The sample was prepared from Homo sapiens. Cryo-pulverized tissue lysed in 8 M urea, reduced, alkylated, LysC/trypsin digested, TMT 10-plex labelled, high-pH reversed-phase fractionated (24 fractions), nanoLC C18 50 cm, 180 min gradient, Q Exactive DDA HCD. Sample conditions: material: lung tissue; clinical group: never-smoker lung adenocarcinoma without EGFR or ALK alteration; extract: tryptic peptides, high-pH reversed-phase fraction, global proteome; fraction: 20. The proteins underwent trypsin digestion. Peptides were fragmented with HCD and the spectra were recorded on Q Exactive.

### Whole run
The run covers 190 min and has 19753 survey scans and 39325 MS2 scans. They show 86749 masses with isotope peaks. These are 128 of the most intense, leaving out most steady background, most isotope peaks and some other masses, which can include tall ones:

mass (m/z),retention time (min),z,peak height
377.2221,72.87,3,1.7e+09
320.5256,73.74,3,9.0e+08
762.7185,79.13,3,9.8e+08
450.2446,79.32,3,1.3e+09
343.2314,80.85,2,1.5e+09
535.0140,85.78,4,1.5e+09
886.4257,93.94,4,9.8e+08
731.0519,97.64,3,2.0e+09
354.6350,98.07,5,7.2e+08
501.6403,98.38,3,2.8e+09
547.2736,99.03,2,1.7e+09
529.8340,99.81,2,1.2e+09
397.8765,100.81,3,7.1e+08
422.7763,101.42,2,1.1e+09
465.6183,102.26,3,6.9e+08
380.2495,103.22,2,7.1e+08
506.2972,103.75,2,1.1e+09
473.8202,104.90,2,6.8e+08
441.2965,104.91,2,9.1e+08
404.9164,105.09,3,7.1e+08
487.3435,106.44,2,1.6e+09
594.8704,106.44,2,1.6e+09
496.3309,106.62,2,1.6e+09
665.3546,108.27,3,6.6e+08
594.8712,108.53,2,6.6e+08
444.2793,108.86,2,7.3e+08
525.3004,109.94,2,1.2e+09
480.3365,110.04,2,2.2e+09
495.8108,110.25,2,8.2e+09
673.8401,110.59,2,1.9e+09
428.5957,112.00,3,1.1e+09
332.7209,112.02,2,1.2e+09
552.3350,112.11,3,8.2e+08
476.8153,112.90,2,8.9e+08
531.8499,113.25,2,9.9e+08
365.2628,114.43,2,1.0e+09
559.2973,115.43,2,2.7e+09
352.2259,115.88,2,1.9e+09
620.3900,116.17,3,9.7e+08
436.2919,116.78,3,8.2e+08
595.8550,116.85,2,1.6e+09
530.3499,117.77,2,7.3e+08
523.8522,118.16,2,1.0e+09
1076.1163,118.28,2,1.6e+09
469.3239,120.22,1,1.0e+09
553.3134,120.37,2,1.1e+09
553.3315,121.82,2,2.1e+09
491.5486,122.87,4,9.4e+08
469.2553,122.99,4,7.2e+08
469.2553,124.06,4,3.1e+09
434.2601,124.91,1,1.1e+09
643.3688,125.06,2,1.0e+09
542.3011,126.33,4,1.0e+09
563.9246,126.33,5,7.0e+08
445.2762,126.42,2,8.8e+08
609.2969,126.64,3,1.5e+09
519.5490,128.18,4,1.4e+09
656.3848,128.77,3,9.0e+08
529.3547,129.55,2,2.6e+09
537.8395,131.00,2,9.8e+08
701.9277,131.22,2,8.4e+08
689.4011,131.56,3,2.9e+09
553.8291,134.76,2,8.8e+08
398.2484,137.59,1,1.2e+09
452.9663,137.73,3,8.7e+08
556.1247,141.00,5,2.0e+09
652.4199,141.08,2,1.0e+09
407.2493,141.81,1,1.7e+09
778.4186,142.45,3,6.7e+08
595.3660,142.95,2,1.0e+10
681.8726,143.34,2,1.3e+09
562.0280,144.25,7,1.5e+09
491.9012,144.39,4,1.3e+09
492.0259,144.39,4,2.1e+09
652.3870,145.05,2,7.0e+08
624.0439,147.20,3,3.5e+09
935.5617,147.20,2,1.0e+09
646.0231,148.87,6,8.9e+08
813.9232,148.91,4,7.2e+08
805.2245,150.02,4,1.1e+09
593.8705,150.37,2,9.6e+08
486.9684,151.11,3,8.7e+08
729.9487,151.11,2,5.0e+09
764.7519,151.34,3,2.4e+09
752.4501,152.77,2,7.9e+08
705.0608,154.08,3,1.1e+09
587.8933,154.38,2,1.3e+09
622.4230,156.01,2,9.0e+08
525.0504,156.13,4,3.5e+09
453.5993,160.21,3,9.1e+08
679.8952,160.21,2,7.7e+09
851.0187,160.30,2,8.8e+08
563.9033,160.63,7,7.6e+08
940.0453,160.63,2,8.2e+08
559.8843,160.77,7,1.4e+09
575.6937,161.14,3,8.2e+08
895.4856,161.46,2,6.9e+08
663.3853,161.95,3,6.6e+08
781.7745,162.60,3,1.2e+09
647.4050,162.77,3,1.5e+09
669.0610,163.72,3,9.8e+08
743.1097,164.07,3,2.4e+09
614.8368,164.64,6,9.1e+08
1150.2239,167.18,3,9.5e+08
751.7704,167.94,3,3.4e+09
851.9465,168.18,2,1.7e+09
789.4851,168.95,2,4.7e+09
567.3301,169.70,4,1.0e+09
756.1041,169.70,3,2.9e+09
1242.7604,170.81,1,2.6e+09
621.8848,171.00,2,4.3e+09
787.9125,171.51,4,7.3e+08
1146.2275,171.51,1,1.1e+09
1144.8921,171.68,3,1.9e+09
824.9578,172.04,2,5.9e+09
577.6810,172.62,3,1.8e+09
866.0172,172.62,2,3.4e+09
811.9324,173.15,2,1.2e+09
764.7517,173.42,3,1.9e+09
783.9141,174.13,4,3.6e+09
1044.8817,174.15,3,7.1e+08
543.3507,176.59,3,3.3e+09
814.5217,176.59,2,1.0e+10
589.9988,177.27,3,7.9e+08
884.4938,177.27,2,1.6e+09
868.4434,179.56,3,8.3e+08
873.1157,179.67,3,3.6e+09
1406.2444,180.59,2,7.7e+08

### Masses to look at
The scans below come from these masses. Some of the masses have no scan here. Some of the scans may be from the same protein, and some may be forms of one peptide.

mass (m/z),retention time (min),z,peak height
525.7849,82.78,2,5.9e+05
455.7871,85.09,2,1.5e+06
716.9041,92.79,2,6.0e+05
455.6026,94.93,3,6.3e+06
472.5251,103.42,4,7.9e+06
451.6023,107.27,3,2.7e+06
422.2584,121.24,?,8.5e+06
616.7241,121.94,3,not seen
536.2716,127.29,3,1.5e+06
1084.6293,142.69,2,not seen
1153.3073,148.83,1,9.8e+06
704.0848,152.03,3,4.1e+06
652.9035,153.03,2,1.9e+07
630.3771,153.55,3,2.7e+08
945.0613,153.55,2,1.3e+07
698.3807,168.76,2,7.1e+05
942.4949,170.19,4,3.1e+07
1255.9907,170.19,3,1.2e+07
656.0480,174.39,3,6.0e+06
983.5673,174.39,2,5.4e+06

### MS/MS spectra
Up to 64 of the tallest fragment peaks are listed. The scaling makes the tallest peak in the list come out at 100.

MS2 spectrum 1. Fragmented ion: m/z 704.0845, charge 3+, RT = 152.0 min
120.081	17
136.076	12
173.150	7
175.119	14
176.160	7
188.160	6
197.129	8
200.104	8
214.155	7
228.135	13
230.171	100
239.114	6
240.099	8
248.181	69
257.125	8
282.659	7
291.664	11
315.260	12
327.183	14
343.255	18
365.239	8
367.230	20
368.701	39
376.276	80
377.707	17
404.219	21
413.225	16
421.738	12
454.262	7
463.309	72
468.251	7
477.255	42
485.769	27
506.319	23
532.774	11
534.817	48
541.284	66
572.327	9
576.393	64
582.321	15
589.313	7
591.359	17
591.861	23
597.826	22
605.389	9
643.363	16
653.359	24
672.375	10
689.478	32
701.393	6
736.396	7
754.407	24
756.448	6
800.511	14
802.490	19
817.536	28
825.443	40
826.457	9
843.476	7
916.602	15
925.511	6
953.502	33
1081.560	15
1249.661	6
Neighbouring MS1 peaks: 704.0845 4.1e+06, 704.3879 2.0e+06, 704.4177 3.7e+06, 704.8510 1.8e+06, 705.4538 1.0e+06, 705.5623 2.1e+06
Best hit: (+229.16)-HSQATAQQLVQLLSK(+229.16) [confident]
Marked peaks:
- internal QA, 200.104
- internal VQ, 228.135
- cleaved tag, 230.171
- internal QQ, 257.125
- b3-H2O++, 282.659
- b3++, 291.664
- b4++, 327.183
- b1+, 367.230
- b5-H2O++, 368.701
- y1+, 376.276
- b5++, 377.707
- b6-H2O++, 404.219
- b6++, 413.225
- b2+, 454.262
- y2+, 463.309
- b7-H2O++, 468.251
- b7++, 477.255
- b8-NH3++, 532.774
- b8++, 541.284
- y3+, 576.393
- b3+, 582.321
- b9-NH3++, 589.313
- b9++, 597.826
- b4+, 653.359
- y4+, 689.478
- b5-H2O+, 736.396
- b5+, 754.407
- y12-NH3++, 756.448
- y5-NH3+, 800.511
- y5+, 817.536
- b6+, 825.443
- y6+, 916.602
- a7+, 925.511
- b7+, 953.502
- b8+, 1081.560

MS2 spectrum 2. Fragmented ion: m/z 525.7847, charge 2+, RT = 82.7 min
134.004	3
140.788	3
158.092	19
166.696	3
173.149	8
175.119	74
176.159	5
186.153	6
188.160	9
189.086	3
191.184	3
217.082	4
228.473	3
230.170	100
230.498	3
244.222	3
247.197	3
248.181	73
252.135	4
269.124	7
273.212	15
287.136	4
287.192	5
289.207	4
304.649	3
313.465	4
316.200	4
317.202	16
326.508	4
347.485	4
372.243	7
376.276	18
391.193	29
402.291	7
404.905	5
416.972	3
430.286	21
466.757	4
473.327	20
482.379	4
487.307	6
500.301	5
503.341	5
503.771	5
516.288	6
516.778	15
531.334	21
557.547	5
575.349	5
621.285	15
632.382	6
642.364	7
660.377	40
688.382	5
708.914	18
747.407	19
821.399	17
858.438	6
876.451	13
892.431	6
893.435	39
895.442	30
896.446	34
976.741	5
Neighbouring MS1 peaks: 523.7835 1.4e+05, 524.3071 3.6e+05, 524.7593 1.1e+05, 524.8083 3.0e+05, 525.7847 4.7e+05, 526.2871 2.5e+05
Best hit: (+229.16)-SLTESER [fairly confident]
Marked peaks:
- y1-NH3+, 158.092
- y1+, 175.119
- cleaved tag, 230.170
- y2-NH3+, 287.136
- a1+, 289.207
- b1+, 317.202
- y3+, 391.193
- a2+, 402.291
- b2+, 430.286
- a3+, 503.341
- prec-H2O++, 516.778
- b3+, 531.334
- y5+, 621.285
- a4+, 632.382
- b4-H2O+, 642.364
- b4+, 660.377
- b5+, 747.407
- b6-H2O+, 858.438
- b6+, 876.451

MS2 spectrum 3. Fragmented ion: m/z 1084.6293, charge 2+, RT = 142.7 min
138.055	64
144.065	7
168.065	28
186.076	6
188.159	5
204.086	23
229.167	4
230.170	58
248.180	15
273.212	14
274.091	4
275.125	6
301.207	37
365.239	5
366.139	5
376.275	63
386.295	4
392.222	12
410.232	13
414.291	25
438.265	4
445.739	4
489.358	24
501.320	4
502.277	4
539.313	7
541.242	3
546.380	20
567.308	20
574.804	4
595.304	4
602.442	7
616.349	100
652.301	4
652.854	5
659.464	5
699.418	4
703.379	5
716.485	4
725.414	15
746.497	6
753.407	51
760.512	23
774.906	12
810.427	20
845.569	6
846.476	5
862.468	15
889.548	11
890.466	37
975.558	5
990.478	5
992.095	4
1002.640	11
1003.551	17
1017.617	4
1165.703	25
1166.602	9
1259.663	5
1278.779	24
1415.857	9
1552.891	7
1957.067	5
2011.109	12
Best hit: (+229.16)-ALSDHHIYLEGTLLK(+229.16) [confident]
Marked peaks:
- cleaved tag, 230.170
- a1+, 273.212
- internal HH, 275.125
- b1+, 301.207
- y1+, 376.275
- a2+, 386.295
- b2+, 414.291
- y2+, 489.358
- b3+, 501.320
- b7++, 502.277
- b8-H2O++, 574.804
- y3+, 602.442
- b4+, 616.349
- y10-H2O++, 699.418
- a5+, 725.414
- b5+, 753.407
- y5+, 760.512
- b12-H2O++, 774.906
- a6+, 862.468
- y6+, 889.548
- b6+, 890.466
- a7+, 975.558
- y7+, 1002.640
- b7+, 1003.551
- y8+, 1165.703
- b8+, 1166.602
- y9+, 1278.779
- y10+, 1415.857
- y11+, 1552.891

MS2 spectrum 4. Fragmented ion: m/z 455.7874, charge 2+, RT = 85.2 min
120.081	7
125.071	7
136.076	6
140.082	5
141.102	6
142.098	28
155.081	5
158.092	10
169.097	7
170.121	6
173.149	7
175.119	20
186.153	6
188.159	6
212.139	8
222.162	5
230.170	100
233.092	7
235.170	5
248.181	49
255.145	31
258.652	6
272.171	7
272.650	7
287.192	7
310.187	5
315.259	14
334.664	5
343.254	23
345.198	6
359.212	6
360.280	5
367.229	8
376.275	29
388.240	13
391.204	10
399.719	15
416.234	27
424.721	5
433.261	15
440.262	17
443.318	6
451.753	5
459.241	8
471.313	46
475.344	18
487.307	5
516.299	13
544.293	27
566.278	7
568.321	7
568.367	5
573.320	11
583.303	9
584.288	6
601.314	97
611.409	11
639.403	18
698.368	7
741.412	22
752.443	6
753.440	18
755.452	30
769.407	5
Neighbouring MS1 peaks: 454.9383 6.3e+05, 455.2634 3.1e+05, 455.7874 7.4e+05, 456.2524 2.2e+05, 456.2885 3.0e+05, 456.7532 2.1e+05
Best hit: (+229.16)-LAPGAPR [fairly confident]
Marked peaks:
- y1-NH3+, 158.092
- y1+, 175.119
- cleaved tag, 230.170
- y2-NH3+, 255.145
- y2+, 272.171
- a1+, 315.259
- b1+, 343.254
- y6+, 568.321
- b4+, 568.367
- a5+, 611.409
- b5+, 639.403

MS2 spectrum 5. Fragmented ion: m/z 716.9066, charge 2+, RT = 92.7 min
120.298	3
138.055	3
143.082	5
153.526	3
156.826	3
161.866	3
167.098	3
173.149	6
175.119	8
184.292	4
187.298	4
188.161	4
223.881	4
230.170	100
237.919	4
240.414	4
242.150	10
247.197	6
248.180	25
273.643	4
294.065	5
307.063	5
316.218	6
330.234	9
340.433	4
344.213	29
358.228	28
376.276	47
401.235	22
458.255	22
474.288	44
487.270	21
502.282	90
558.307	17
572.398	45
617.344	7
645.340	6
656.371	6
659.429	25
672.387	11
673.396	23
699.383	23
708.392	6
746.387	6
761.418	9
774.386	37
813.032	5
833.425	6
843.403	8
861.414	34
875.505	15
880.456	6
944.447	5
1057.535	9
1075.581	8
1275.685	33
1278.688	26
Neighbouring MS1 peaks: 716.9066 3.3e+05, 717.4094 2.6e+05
Best hit: (+229.16)-QEASESPVK(+229.16) [confident]
Marked peaks:
- cleaved tag, 230.170
- a1+, 330.234
- b1+, 358.228
- y1+, 376.276
- b2+, 487.270
- b3+, 558.307
- y3+, 572.398
- a4+, 617.344
- b4+, 645.340
- y4+, 659.429
- prec-NH3++, 708.392
- a5+, 746.387
- b5+, 774.386
- a6+, 833.425
- b6-H2O+, 843.403
- b6+, 861.414
- y6+, 875.505
- b8+, 1057.535
- y8+, 1075.581

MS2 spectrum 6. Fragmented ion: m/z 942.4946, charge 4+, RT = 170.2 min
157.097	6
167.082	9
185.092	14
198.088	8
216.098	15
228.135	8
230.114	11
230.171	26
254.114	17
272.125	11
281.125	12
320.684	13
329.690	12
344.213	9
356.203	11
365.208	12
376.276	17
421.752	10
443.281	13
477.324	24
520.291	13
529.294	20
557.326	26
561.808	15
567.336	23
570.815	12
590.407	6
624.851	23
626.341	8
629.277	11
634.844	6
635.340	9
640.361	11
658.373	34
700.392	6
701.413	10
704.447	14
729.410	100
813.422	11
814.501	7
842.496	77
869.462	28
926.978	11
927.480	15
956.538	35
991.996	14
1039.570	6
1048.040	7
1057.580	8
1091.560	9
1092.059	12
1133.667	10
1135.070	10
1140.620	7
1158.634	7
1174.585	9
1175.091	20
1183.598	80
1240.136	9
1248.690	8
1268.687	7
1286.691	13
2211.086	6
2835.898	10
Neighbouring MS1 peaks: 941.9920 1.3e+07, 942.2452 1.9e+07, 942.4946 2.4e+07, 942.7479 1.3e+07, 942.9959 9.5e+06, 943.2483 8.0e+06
Best hit: (+229.16)-NVNTALNTTQIPSSIEDIFNDDRC(+57.02)INITK(+229.16) via the M+2 peak [confident]
Marked peaks:
- internal PS-CO, 157.097
- internal PS-H2O, 167.082
- internal PS, 185.092
- internal NT-H2O, 198.088
- internal NT, 216.098
- internal LN, 228.135
- internal TQ, 230.114
- cleaved tag, 230.171
- internal PSS-H2O, 254.114
- internal PSS, 272.125
- b1+, 344.213
- y1+, 376.276
- b2+, 443.281
- y2+, 477.324
- b3+, 557.326
- y7++, 567.336
- y3+, 590.407
- y8++, 624.851
- internal PSSIED, 629.277
- b4-H2O+, 640.361
- b4+, 658.373
- a5+, 701.413
- y4+, 704.447
- b5+, 729.410
- a6+, 814.501
- b6+, 842.496
- y12++, 869.462
- y13++, 926.978
- y13++ M+1, 927.480
- b7+, 956.538
- b8-H2O+, 1039.570
- y15++, 1048.040
- b8+, 1057.580
- y16++, 1091.560
- y16++ M+1, 1092.059
- y7+, 1133.667
- y17++, 1135.070
- b9-H2O+, 1140.620
- b9+, 1158.634
- y18-H2O++, 1174.585
- y18-NH3++, 1175.091
- y18++, 1183.598
- y19++, 1240.136
- y8+, 1248.690
- b10-H2O+, 1268.687
- b10+, 1286.691

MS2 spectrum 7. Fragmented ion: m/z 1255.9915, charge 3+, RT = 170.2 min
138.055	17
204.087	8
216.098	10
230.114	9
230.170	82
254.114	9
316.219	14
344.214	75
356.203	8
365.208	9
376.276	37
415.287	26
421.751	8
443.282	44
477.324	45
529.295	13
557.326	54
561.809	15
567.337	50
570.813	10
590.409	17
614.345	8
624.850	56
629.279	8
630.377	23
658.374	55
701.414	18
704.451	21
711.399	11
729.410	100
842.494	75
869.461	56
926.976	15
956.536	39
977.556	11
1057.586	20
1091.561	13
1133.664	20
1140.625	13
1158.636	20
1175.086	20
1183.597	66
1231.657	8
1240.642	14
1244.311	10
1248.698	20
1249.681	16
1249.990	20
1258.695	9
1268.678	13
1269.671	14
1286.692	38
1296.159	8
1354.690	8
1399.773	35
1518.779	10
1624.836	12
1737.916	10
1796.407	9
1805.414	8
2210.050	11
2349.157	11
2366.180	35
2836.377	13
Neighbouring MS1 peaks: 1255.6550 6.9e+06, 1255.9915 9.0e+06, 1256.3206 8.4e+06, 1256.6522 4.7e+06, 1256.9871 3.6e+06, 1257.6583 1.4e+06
Best hit: (+229.16)-NVNTALNTTQIPSSIEDIFNDDRC(+57.02)INITK(+229.16) via the M+1 peak [confident]
Marked peaks:
- internal NT, 216.098
- internal TQ, 230.114
- cleaved tag, 230.170
- a1+, 316.219
- b1+, 344.214
- y1+, 376.276
- a2+, 415.287
- b2+, 443.282
- y2+, 477.324
- b3+, 557.326
- y7++, 567.337
- y3+, 590.409
- y8++, 624.850
- internal PSSIED, 629.279
- a4+, 630.377
- b4+, 658.374
- a5+, 701.414
- y4+, 704.451
- b5-H2O+, 711.399
- b5+, 729.410
- b6+, 842.494
- y12++, 869.461
- y13++, 926.976
- b7+, 956.536
- b8+, 1057.586
- y16++, 1091.561
- y7+, 1133.664
- b9-H2O+, 1140.625
- b9+, 1158.636
- y18-NH3++, 1175.086
- y18++, 1183.597
- y8-NH3+, 1231.657
- y8+, 1248.698
- prec-NH3+++, 1249.990
- a10+, 1258.695
- b10-H2O+, 1268.678
- b10-NH3+, 1269.671
- b10+, 1286.692
- y21++, 1354.690
- b11+, 1399.773
- y24++, 1518.779
- y11+, 1624.836
- y12+, 1737.916
- y18-NH3+, 2349.157
- y18+, 2366.180

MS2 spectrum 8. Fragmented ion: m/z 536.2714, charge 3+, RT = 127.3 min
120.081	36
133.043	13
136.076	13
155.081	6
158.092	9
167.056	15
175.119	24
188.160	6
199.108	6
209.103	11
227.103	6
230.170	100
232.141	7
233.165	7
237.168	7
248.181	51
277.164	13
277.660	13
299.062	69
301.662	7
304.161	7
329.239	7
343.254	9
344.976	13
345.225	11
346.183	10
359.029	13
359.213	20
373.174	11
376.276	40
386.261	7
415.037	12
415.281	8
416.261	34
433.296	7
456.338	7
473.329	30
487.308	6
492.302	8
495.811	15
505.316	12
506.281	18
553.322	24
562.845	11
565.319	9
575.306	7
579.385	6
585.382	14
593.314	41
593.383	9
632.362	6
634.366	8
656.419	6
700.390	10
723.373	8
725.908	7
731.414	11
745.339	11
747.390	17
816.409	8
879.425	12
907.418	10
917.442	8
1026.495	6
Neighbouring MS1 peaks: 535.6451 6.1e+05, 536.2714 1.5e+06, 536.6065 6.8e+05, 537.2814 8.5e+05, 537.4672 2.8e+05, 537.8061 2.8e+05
Best hit: (+229.16)-EFSPGC(+57.02)FHAIGR [confident]
Marked peaks:
- Imm-F, 120.081
- Imm-C(cam), 133.043
- y1-NH3+, 158.092
- y1+, 175.119
- cleaved tag, 230.170
- y2+, 232.141
- y5++, 277.164
- y3+, 345.225
- b1+, 359.213
- y4+, 416.261
- b2+, 506.281
- y5+, 553.322
- a3+, 565.319
- b3-H2O+, 575.306
- b3+, 593.314
- y6+, 700.390
- b5+, 747.390
- a6+, 879.425
- b6+, 907.418
- y8+, 917.442

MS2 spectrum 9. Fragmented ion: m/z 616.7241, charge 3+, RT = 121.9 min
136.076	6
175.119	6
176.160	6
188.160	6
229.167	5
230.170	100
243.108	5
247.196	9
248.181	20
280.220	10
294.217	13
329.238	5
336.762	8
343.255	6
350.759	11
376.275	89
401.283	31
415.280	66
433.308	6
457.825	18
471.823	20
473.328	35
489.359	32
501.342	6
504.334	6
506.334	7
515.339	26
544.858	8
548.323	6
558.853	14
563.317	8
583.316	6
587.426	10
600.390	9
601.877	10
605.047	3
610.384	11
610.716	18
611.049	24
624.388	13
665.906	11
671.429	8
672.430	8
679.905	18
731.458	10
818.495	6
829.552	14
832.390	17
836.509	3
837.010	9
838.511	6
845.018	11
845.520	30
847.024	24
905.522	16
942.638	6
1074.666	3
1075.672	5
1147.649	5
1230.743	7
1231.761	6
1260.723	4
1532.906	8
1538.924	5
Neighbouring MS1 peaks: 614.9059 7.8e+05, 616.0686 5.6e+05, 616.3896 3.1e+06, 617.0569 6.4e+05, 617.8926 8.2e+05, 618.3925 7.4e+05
Best hit: (+229.16)-K(+229.16)LELSSNQIK(+229.16) via the M+1 peak [confident]
Marked peaks:
- cleaved tag, 230.170
- internal NQ, 243.108
- b1++, 294.217
- b2++, 350.759
- y1+, 376.275
- b3++, 415.280
- b4++, 471.823
- y2+, 489.359
- b5-H2O++, 506.334
- b5++, 515.339
- b6++, 558.853
- b1+, 587.426
- y3-NH3+, 600.390
- prec-H2O+++, 610.384
- prec-NH3+++, 610.716
- prec-NH3+++ M+1, 611.049
- b8++, 679.905
- y4+, 731.458
- y5+, 818.495
- b3+, 829.552
- y6+, 905.522
- b4+, 942.638
- y8+, 1147.649
- b7+, 1230.743
- y9+, 1260.723

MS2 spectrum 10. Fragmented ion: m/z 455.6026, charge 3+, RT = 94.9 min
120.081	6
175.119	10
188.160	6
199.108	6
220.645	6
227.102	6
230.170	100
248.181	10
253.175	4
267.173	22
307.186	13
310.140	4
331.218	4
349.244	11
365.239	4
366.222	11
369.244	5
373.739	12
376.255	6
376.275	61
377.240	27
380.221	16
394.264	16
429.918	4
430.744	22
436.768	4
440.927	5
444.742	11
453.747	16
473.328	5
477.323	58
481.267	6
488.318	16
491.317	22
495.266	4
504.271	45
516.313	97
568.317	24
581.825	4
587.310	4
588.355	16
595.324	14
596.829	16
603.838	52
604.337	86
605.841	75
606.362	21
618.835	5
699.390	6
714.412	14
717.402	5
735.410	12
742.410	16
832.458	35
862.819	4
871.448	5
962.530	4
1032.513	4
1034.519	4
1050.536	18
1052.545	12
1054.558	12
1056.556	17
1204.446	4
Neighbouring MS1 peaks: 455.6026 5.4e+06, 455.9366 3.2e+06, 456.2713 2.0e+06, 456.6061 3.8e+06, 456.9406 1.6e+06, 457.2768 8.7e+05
Best hit: (+229.16)-FRPEETK(+229.16) [confident]
Marked peaks:
- Imm-F, 120.081
- cleaved tag, 230.170
- b2++, 267.173
- b3-NH3++, 307.186
- a1+, 349.244
- y1+, 376.275
- b1+, 377.240
- b4++, 380.221
- b5++, 444.742
- y2+, 477.323
- b6++, 495.266
- b2-NH3+, 516.313
- y3-H2O+, 588.355
- y3+, 606.362
- y4-H2O+, 717.402
- y4+, 735.410
- b4-NH3+, 742.410
- y5+, 832.458
- b5-NH3+, 871.448

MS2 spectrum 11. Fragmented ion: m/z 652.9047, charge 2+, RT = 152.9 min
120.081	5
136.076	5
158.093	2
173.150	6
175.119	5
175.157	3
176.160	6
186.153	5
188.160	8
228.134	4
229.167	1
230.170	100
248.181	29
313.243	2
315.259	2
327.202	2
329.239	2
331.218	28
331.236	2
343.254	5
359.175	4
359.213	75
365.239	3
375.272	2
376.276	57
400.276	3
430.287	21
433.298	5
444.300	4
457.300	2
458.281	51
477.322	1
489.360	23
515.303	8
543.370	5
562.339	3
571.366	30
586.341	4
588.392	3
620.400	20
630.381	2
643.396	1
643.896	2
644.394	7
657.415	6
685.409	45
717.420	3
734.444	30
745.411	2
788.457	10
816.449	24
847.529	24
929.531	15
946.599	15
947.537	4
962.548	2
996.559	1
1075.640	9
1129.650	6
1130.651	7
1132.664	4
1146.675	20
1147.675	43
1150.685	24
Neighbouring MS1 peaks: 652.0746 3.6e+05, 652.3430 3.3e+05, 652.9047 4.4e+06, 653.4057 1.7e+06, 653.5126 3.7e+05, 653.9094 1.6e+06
Best hit: (+229.16)-EVLNMLK(+229.16) [confident]
Marked peaks:
- internal LN, 228.134
- cleaved tag, 230.170
- internal VLN, 327.202
- a1+, 331.218
- internal LNM, 359.175
- b1+, 359.213
- y1+, 376.276
- a2+, 430.287
- b2+, 458.281
- y2+, 489.360
- a3+, 543.370
- b3+, 571.366
- y3+, 620.400
- prec-H2O++, 643.896
- prec-NH3++, 644.394
- a4+, 657.415
- b4+, 685.409
- y4-NH3+, 717.420
- y4+, 734.444
- a5+, 788.457
- b5+, 816.449
- y5+, 847.529
- b6+, 929.531
- y6+, 946.599

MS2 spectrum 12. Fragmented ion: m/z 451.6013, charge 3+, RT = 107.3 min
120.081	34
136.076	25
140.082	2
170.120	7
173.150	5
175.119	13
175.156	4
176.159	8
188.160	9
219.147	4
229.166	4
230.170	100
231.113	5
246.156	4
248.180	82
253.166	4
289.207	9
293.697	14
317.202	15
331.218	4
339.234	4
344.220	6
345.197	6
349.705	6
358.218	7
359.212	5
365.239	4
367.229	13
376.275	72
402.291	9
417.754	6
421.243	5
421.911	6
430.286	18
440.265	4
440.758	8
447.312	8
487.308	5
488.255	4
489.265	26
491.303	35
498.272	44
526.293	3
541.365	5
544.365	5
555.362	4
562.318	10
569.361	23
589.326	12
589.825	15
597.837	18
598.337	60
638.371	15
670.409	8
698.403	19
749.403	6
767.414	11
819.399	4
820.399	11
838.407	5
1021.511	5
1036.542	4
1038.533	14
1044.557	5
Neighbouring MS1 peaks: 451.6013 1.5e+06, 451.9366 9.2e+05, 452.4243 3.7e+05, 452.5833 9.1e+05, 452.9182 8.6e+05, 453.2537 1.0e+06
Best hit: (+229.16)-SIREFDK(+229.16) [confident]
Marked peaks:
- Imm-F, 120.081
- cleaved tag, 230.170
- y2++, 246.156
- a1+, 289.207
- b3++, 293.697
- b1+, 317.202
- b4-NH3++, 349.705
- b4++, 358.218
- y1+, 376.275
- a2+, 402.291
- b2+, 430.286
- b6++, 489.265
- y2+, 491.303
- b3-NH3+, 569.361
- y3+, 638.371
- b4-NH3+, 698.403
- y4-H2O+, 749.403
- y4+, 767.414

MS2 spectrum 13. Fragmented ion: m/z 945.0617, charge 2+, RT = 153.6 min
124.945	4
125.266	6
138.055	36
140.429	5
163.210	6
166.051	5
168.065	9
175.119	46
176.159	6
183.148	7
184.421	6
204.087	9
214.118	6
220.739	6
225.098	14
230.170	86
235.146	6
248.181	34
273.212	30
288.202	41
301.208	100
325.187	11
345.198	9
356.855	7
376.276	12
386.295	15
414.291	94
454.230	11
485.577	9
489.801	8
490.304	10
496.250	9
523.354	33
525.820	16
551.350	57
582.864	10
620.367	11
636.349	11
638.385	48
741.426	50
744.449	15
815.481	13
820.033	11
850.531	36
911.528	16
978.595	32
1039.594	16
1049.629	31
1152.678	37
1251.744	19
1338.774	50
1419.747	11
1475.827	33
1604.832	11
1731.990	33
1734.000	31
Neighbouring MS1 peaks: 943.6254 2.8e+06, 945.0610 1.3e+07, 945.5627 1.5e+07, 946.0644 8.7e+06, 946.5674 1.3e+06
Best hit: (+229.16)-ALHSVLQAVPLNELR [confident]
Marked peaks:
- y1+, 175.119
- internal HS, 225.098
- cleaved tag, 230.170
- a1+, 273.212
- y2+, 288.202
- b1+, 301.208
- internal PLN, 325.187
- a2+, 386.295
- b2+, 414.291
- internal PLNE, 454.230
- b7++, 489.801
- b7++ M+1, 490.304
- a3+, 523.354
- b3+, 551.350
- b4-H2O+, 620.367
- b4+, 638.385
- y6+, 741.426
- b6+, 850.531
- y8+, 911.528
- b7+, 978.595
- y9+, 1039.594
- b8+, 1049.629
- y10+, 1152.678
- y11+, 1251.744
- y12+, 1338.774
- y13+, 1475.827

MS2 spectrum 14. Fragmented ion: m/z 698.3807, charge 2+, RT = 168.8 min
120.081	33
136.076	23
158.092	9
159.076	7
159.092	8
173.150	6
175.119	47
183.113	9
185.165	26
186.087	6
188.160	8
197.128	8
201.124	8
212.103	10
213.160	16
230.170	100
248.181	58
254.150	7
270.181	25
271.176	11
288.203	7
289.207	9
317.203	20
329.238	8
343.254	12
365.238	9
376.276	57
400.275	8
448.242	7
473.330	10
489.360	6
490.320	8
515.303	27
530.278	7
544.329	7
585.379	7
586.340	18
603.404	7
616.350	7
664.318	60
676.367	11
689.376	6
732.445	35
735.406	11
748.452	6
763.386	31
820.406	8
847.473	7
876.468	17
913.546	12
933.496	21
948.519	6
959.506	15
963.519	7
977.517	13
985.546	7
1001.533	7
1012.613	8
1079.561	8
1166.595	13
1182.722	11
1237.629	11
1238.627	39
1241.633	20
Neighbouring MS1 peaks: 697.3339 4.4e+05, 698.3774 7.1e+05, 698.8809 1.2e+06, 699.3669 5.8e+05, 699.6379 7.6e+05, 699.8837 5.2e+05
Best hit: (+229.16)-SMTDVLTMLR [confident]
Marked peaks:
- y1-NH3+, 158.092
- y1+, 175.119
- cleaved tag, 230.170
- y2-NH3+, 271.176
- y2+, 288.203
- a1+, 289.207
- b1+, 317.203
- b2+, 448.242
- y5-NH3+, 616.350
- b4+, 664.318
- prec-H2O++, 689.376
- y6+, 732.445
- b5+, 763.386
- y7+, 847.473
- b6+, 876.468
- y8+, 948.519
- b7-H2O+, 959.506
- b7+, 977.517
- y9+, 1079.561

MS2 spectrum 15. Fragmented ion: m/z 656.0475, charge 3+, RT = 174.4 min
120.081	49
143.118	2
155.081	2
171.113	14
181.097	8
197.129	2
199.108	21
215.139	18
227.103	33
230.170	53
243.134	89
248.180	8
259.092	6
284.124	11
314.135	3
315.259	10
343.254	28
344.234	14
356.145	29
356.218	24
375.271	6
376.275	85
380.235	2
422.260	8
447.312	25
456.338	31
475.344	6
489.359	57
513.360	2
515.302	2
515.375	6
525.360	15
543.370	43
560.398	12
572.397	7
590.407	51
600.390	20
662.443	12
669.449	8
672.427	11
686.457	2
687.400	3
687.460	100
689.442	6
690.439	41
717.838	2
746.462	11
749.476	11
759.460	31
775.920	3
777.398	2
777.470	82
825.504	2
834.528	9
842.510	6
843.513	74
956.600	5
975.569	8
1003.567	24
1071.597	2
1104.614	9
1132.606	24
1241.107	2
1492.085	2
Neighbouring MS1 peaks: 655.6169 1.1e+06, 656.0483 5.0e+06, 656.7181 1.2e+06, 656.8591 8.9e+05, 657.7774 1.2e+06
Best hit: (+229.16)-LLSFSPEEFPTLK(+229.16) [confident]
Marked peaks:
- Imm-F, 120.081
- internal PT-CO, 171.113
- internal PT-H2O, 181.097
- internal TL-H2O, 197.129
- internal PT, 199.108
- internal TL, 215.139
- internal PE, 227.103
- cleaved tag, 230.170
- internal EE, 259.092
- internal SPE, 314.135
- a1+, 315.259
- b1+, 343.254
- y4++, 344.234
- internal PEE, 356.145
- y1+, 376.275
- b2+, 456.338
- y2+, 489.359
- a3+, 515.375
- b3-H2O+, 525.360
- b3+, 543.370
- y3-H2O+, 572.397
- y3+, 590.407
- a4+, 662.443
- y4-H2O+, 669.449
- b4-H2O+, 672.427
- y4+, 687.460
- b4+, 690.439
- a5+, 749.476
- b5-H2O+, 759.460
- b5+, 777.470
- y5+, 834.528
- a7+, 975.569
- b7+, 1003.567
- a8+, 1104.614
- b8+, 1132.606

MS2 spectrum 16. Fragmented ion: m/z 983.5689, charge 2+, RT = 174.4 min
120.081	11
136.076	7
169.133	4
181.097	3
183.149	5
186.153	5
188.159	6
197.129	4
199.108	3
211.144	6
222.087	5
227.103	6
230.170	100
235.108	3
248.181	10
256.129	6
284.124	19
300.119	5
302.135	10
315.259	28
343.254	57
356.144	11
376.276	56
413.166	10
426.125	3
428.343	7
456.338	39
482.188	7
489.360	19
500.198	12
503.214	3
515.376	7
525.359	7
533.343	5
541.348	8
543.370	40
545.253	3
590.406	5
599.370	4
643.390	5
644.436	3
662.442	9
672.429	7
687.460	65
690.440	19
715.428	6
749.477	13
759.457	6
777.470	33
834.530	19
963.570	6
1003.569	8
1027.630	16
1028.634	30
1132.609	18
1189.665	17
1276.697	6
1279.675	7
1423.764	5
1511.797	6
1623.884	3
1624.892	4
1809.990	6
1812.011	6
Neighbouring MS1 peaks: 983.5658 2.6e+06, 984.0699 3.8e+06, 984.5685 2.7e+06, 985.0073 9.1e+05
The same neutral mass as scan 15, at another charge and at about the same time. Shared peaks include scan 15's b5+, b7+, b8+, y1+, y2+, y3+, y4+ and y5+.
Best hit: (+229.16)-LLSFSPEEFPTLK(+229.16) [confident]
Marked peaks:
- Imm-F, 120.081
- internal PT-H2O, 181.097
- internal PT, 199.108
- internal PE, 227.103
- cleaved tag, 230.170
- internal SF, 235.108
- a1+, 315.259
- b1+, 343.254
- internal PEE, 356.144
- y1+, 376.276
- a2+, 428.343
- b2+, 456.338
- y2+, 489.360
- internal PEEF, 503.214
- a3+, 515.376
- b3-H2O+, 525.359
- b3+, 543.370
- y3+, 590.406
- a4+, 662.442
- b4-H2O+, 672.429
- y4+, 687.460
- b4+, 690.440
- a5+, 749.477
- b5-H2O+, 759.457
- b5+, 777.470
- y5+, 834.530
- y6+, 963.570
- b7+, 1003.569
- b8+, 1132.609
- y8+, 1189.665
- y9+, 1276.697
- b9+, 1279.675
- y10+, 1423.764
- y12+, 1623.884
- y12+ M+1, 1624.892

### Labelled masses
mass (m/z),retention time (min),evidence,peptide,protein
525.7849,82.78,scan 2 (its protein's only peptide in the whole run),(+229.16)-SLTESER,CEP350 (rests on one peptide)
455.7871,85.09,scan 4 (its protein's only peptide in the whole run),(+229.16)-LAPGAPR,FAM120C (or a close relative) (rests on one peptide)
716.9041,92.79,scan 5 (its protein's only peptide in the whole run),(+229.16)-QEASESPVK(+229.16),FOXK2 (rests on one peptide)
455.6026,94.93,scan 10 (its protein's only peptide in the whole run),(+229.16)-FRPEETK(+229.16),MRPL2 (rests on one peptide)
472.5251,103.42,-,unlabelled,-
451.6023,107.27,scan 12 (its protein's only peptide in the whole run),(+229.16)-SIREFDK(+229.16),ABHD3 (rests on one peptide)
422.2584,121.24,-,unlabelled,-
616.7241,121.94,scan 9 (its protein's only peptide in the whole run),(+229.16)-K(+229.16)LELSSNQIK(+229.16) via the M+1 peak,TLR3 (rests on one peptide)
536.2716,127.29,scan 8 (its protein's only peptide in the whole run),(+229.16)-EFSPGC(+57.02)FHAIGR,TLR3 (rests on one peptide)
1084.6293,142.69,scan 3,(+229.16)-ALSDHHIYLEGTLLK(+229.16),ALDOA
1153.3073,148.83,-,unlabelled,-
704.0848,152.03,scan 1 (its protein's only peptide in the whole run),(+229.16)-HSQATAQQLVQLLSK(+229.16),SDCCAG8 (rests on one peptide)
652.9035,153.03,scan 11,(+229.16)-EVLNMLK(+229.16),GLG1
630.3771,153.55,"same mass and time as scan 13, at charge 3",(+229.16)-ALHSVLQAVPLNELR,PSMD5
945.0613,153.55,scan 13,(+229.16)-ALHSVLQAVPLNELR,PSMD5
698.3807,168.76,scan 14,(+229.16)-SMTDVLTMLR,KIAA1217
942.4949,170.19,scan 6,(+229.16)-NVNTALNTTQIPSSIEDIFNDDRC(+57.02)INITK(+229.16) via the M+2 peak,NAE1
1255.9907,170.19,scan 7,(+229.16)-NVNTALNTTQIPSSIEDIFNDDRC(+57.02)INITK(+229.16) via the M+1 peak,NAE1
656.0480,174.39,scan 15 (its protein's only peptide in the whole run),(+229.16)-LLSFSPEEFPTLK(+229.16),PRRC2B (rests on one peptide)
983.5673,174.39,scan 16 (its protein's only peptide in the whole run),(+229.16)-LLSFSPEEFPTLK(+229.16),PRRC2B (rests on one peptide)

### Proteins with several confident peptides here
- Scans 8 and 9: 2 peptides of Toll-like receptor 3 (TLR3, O15455). These scans cover residues 201-222 of its 904 residues.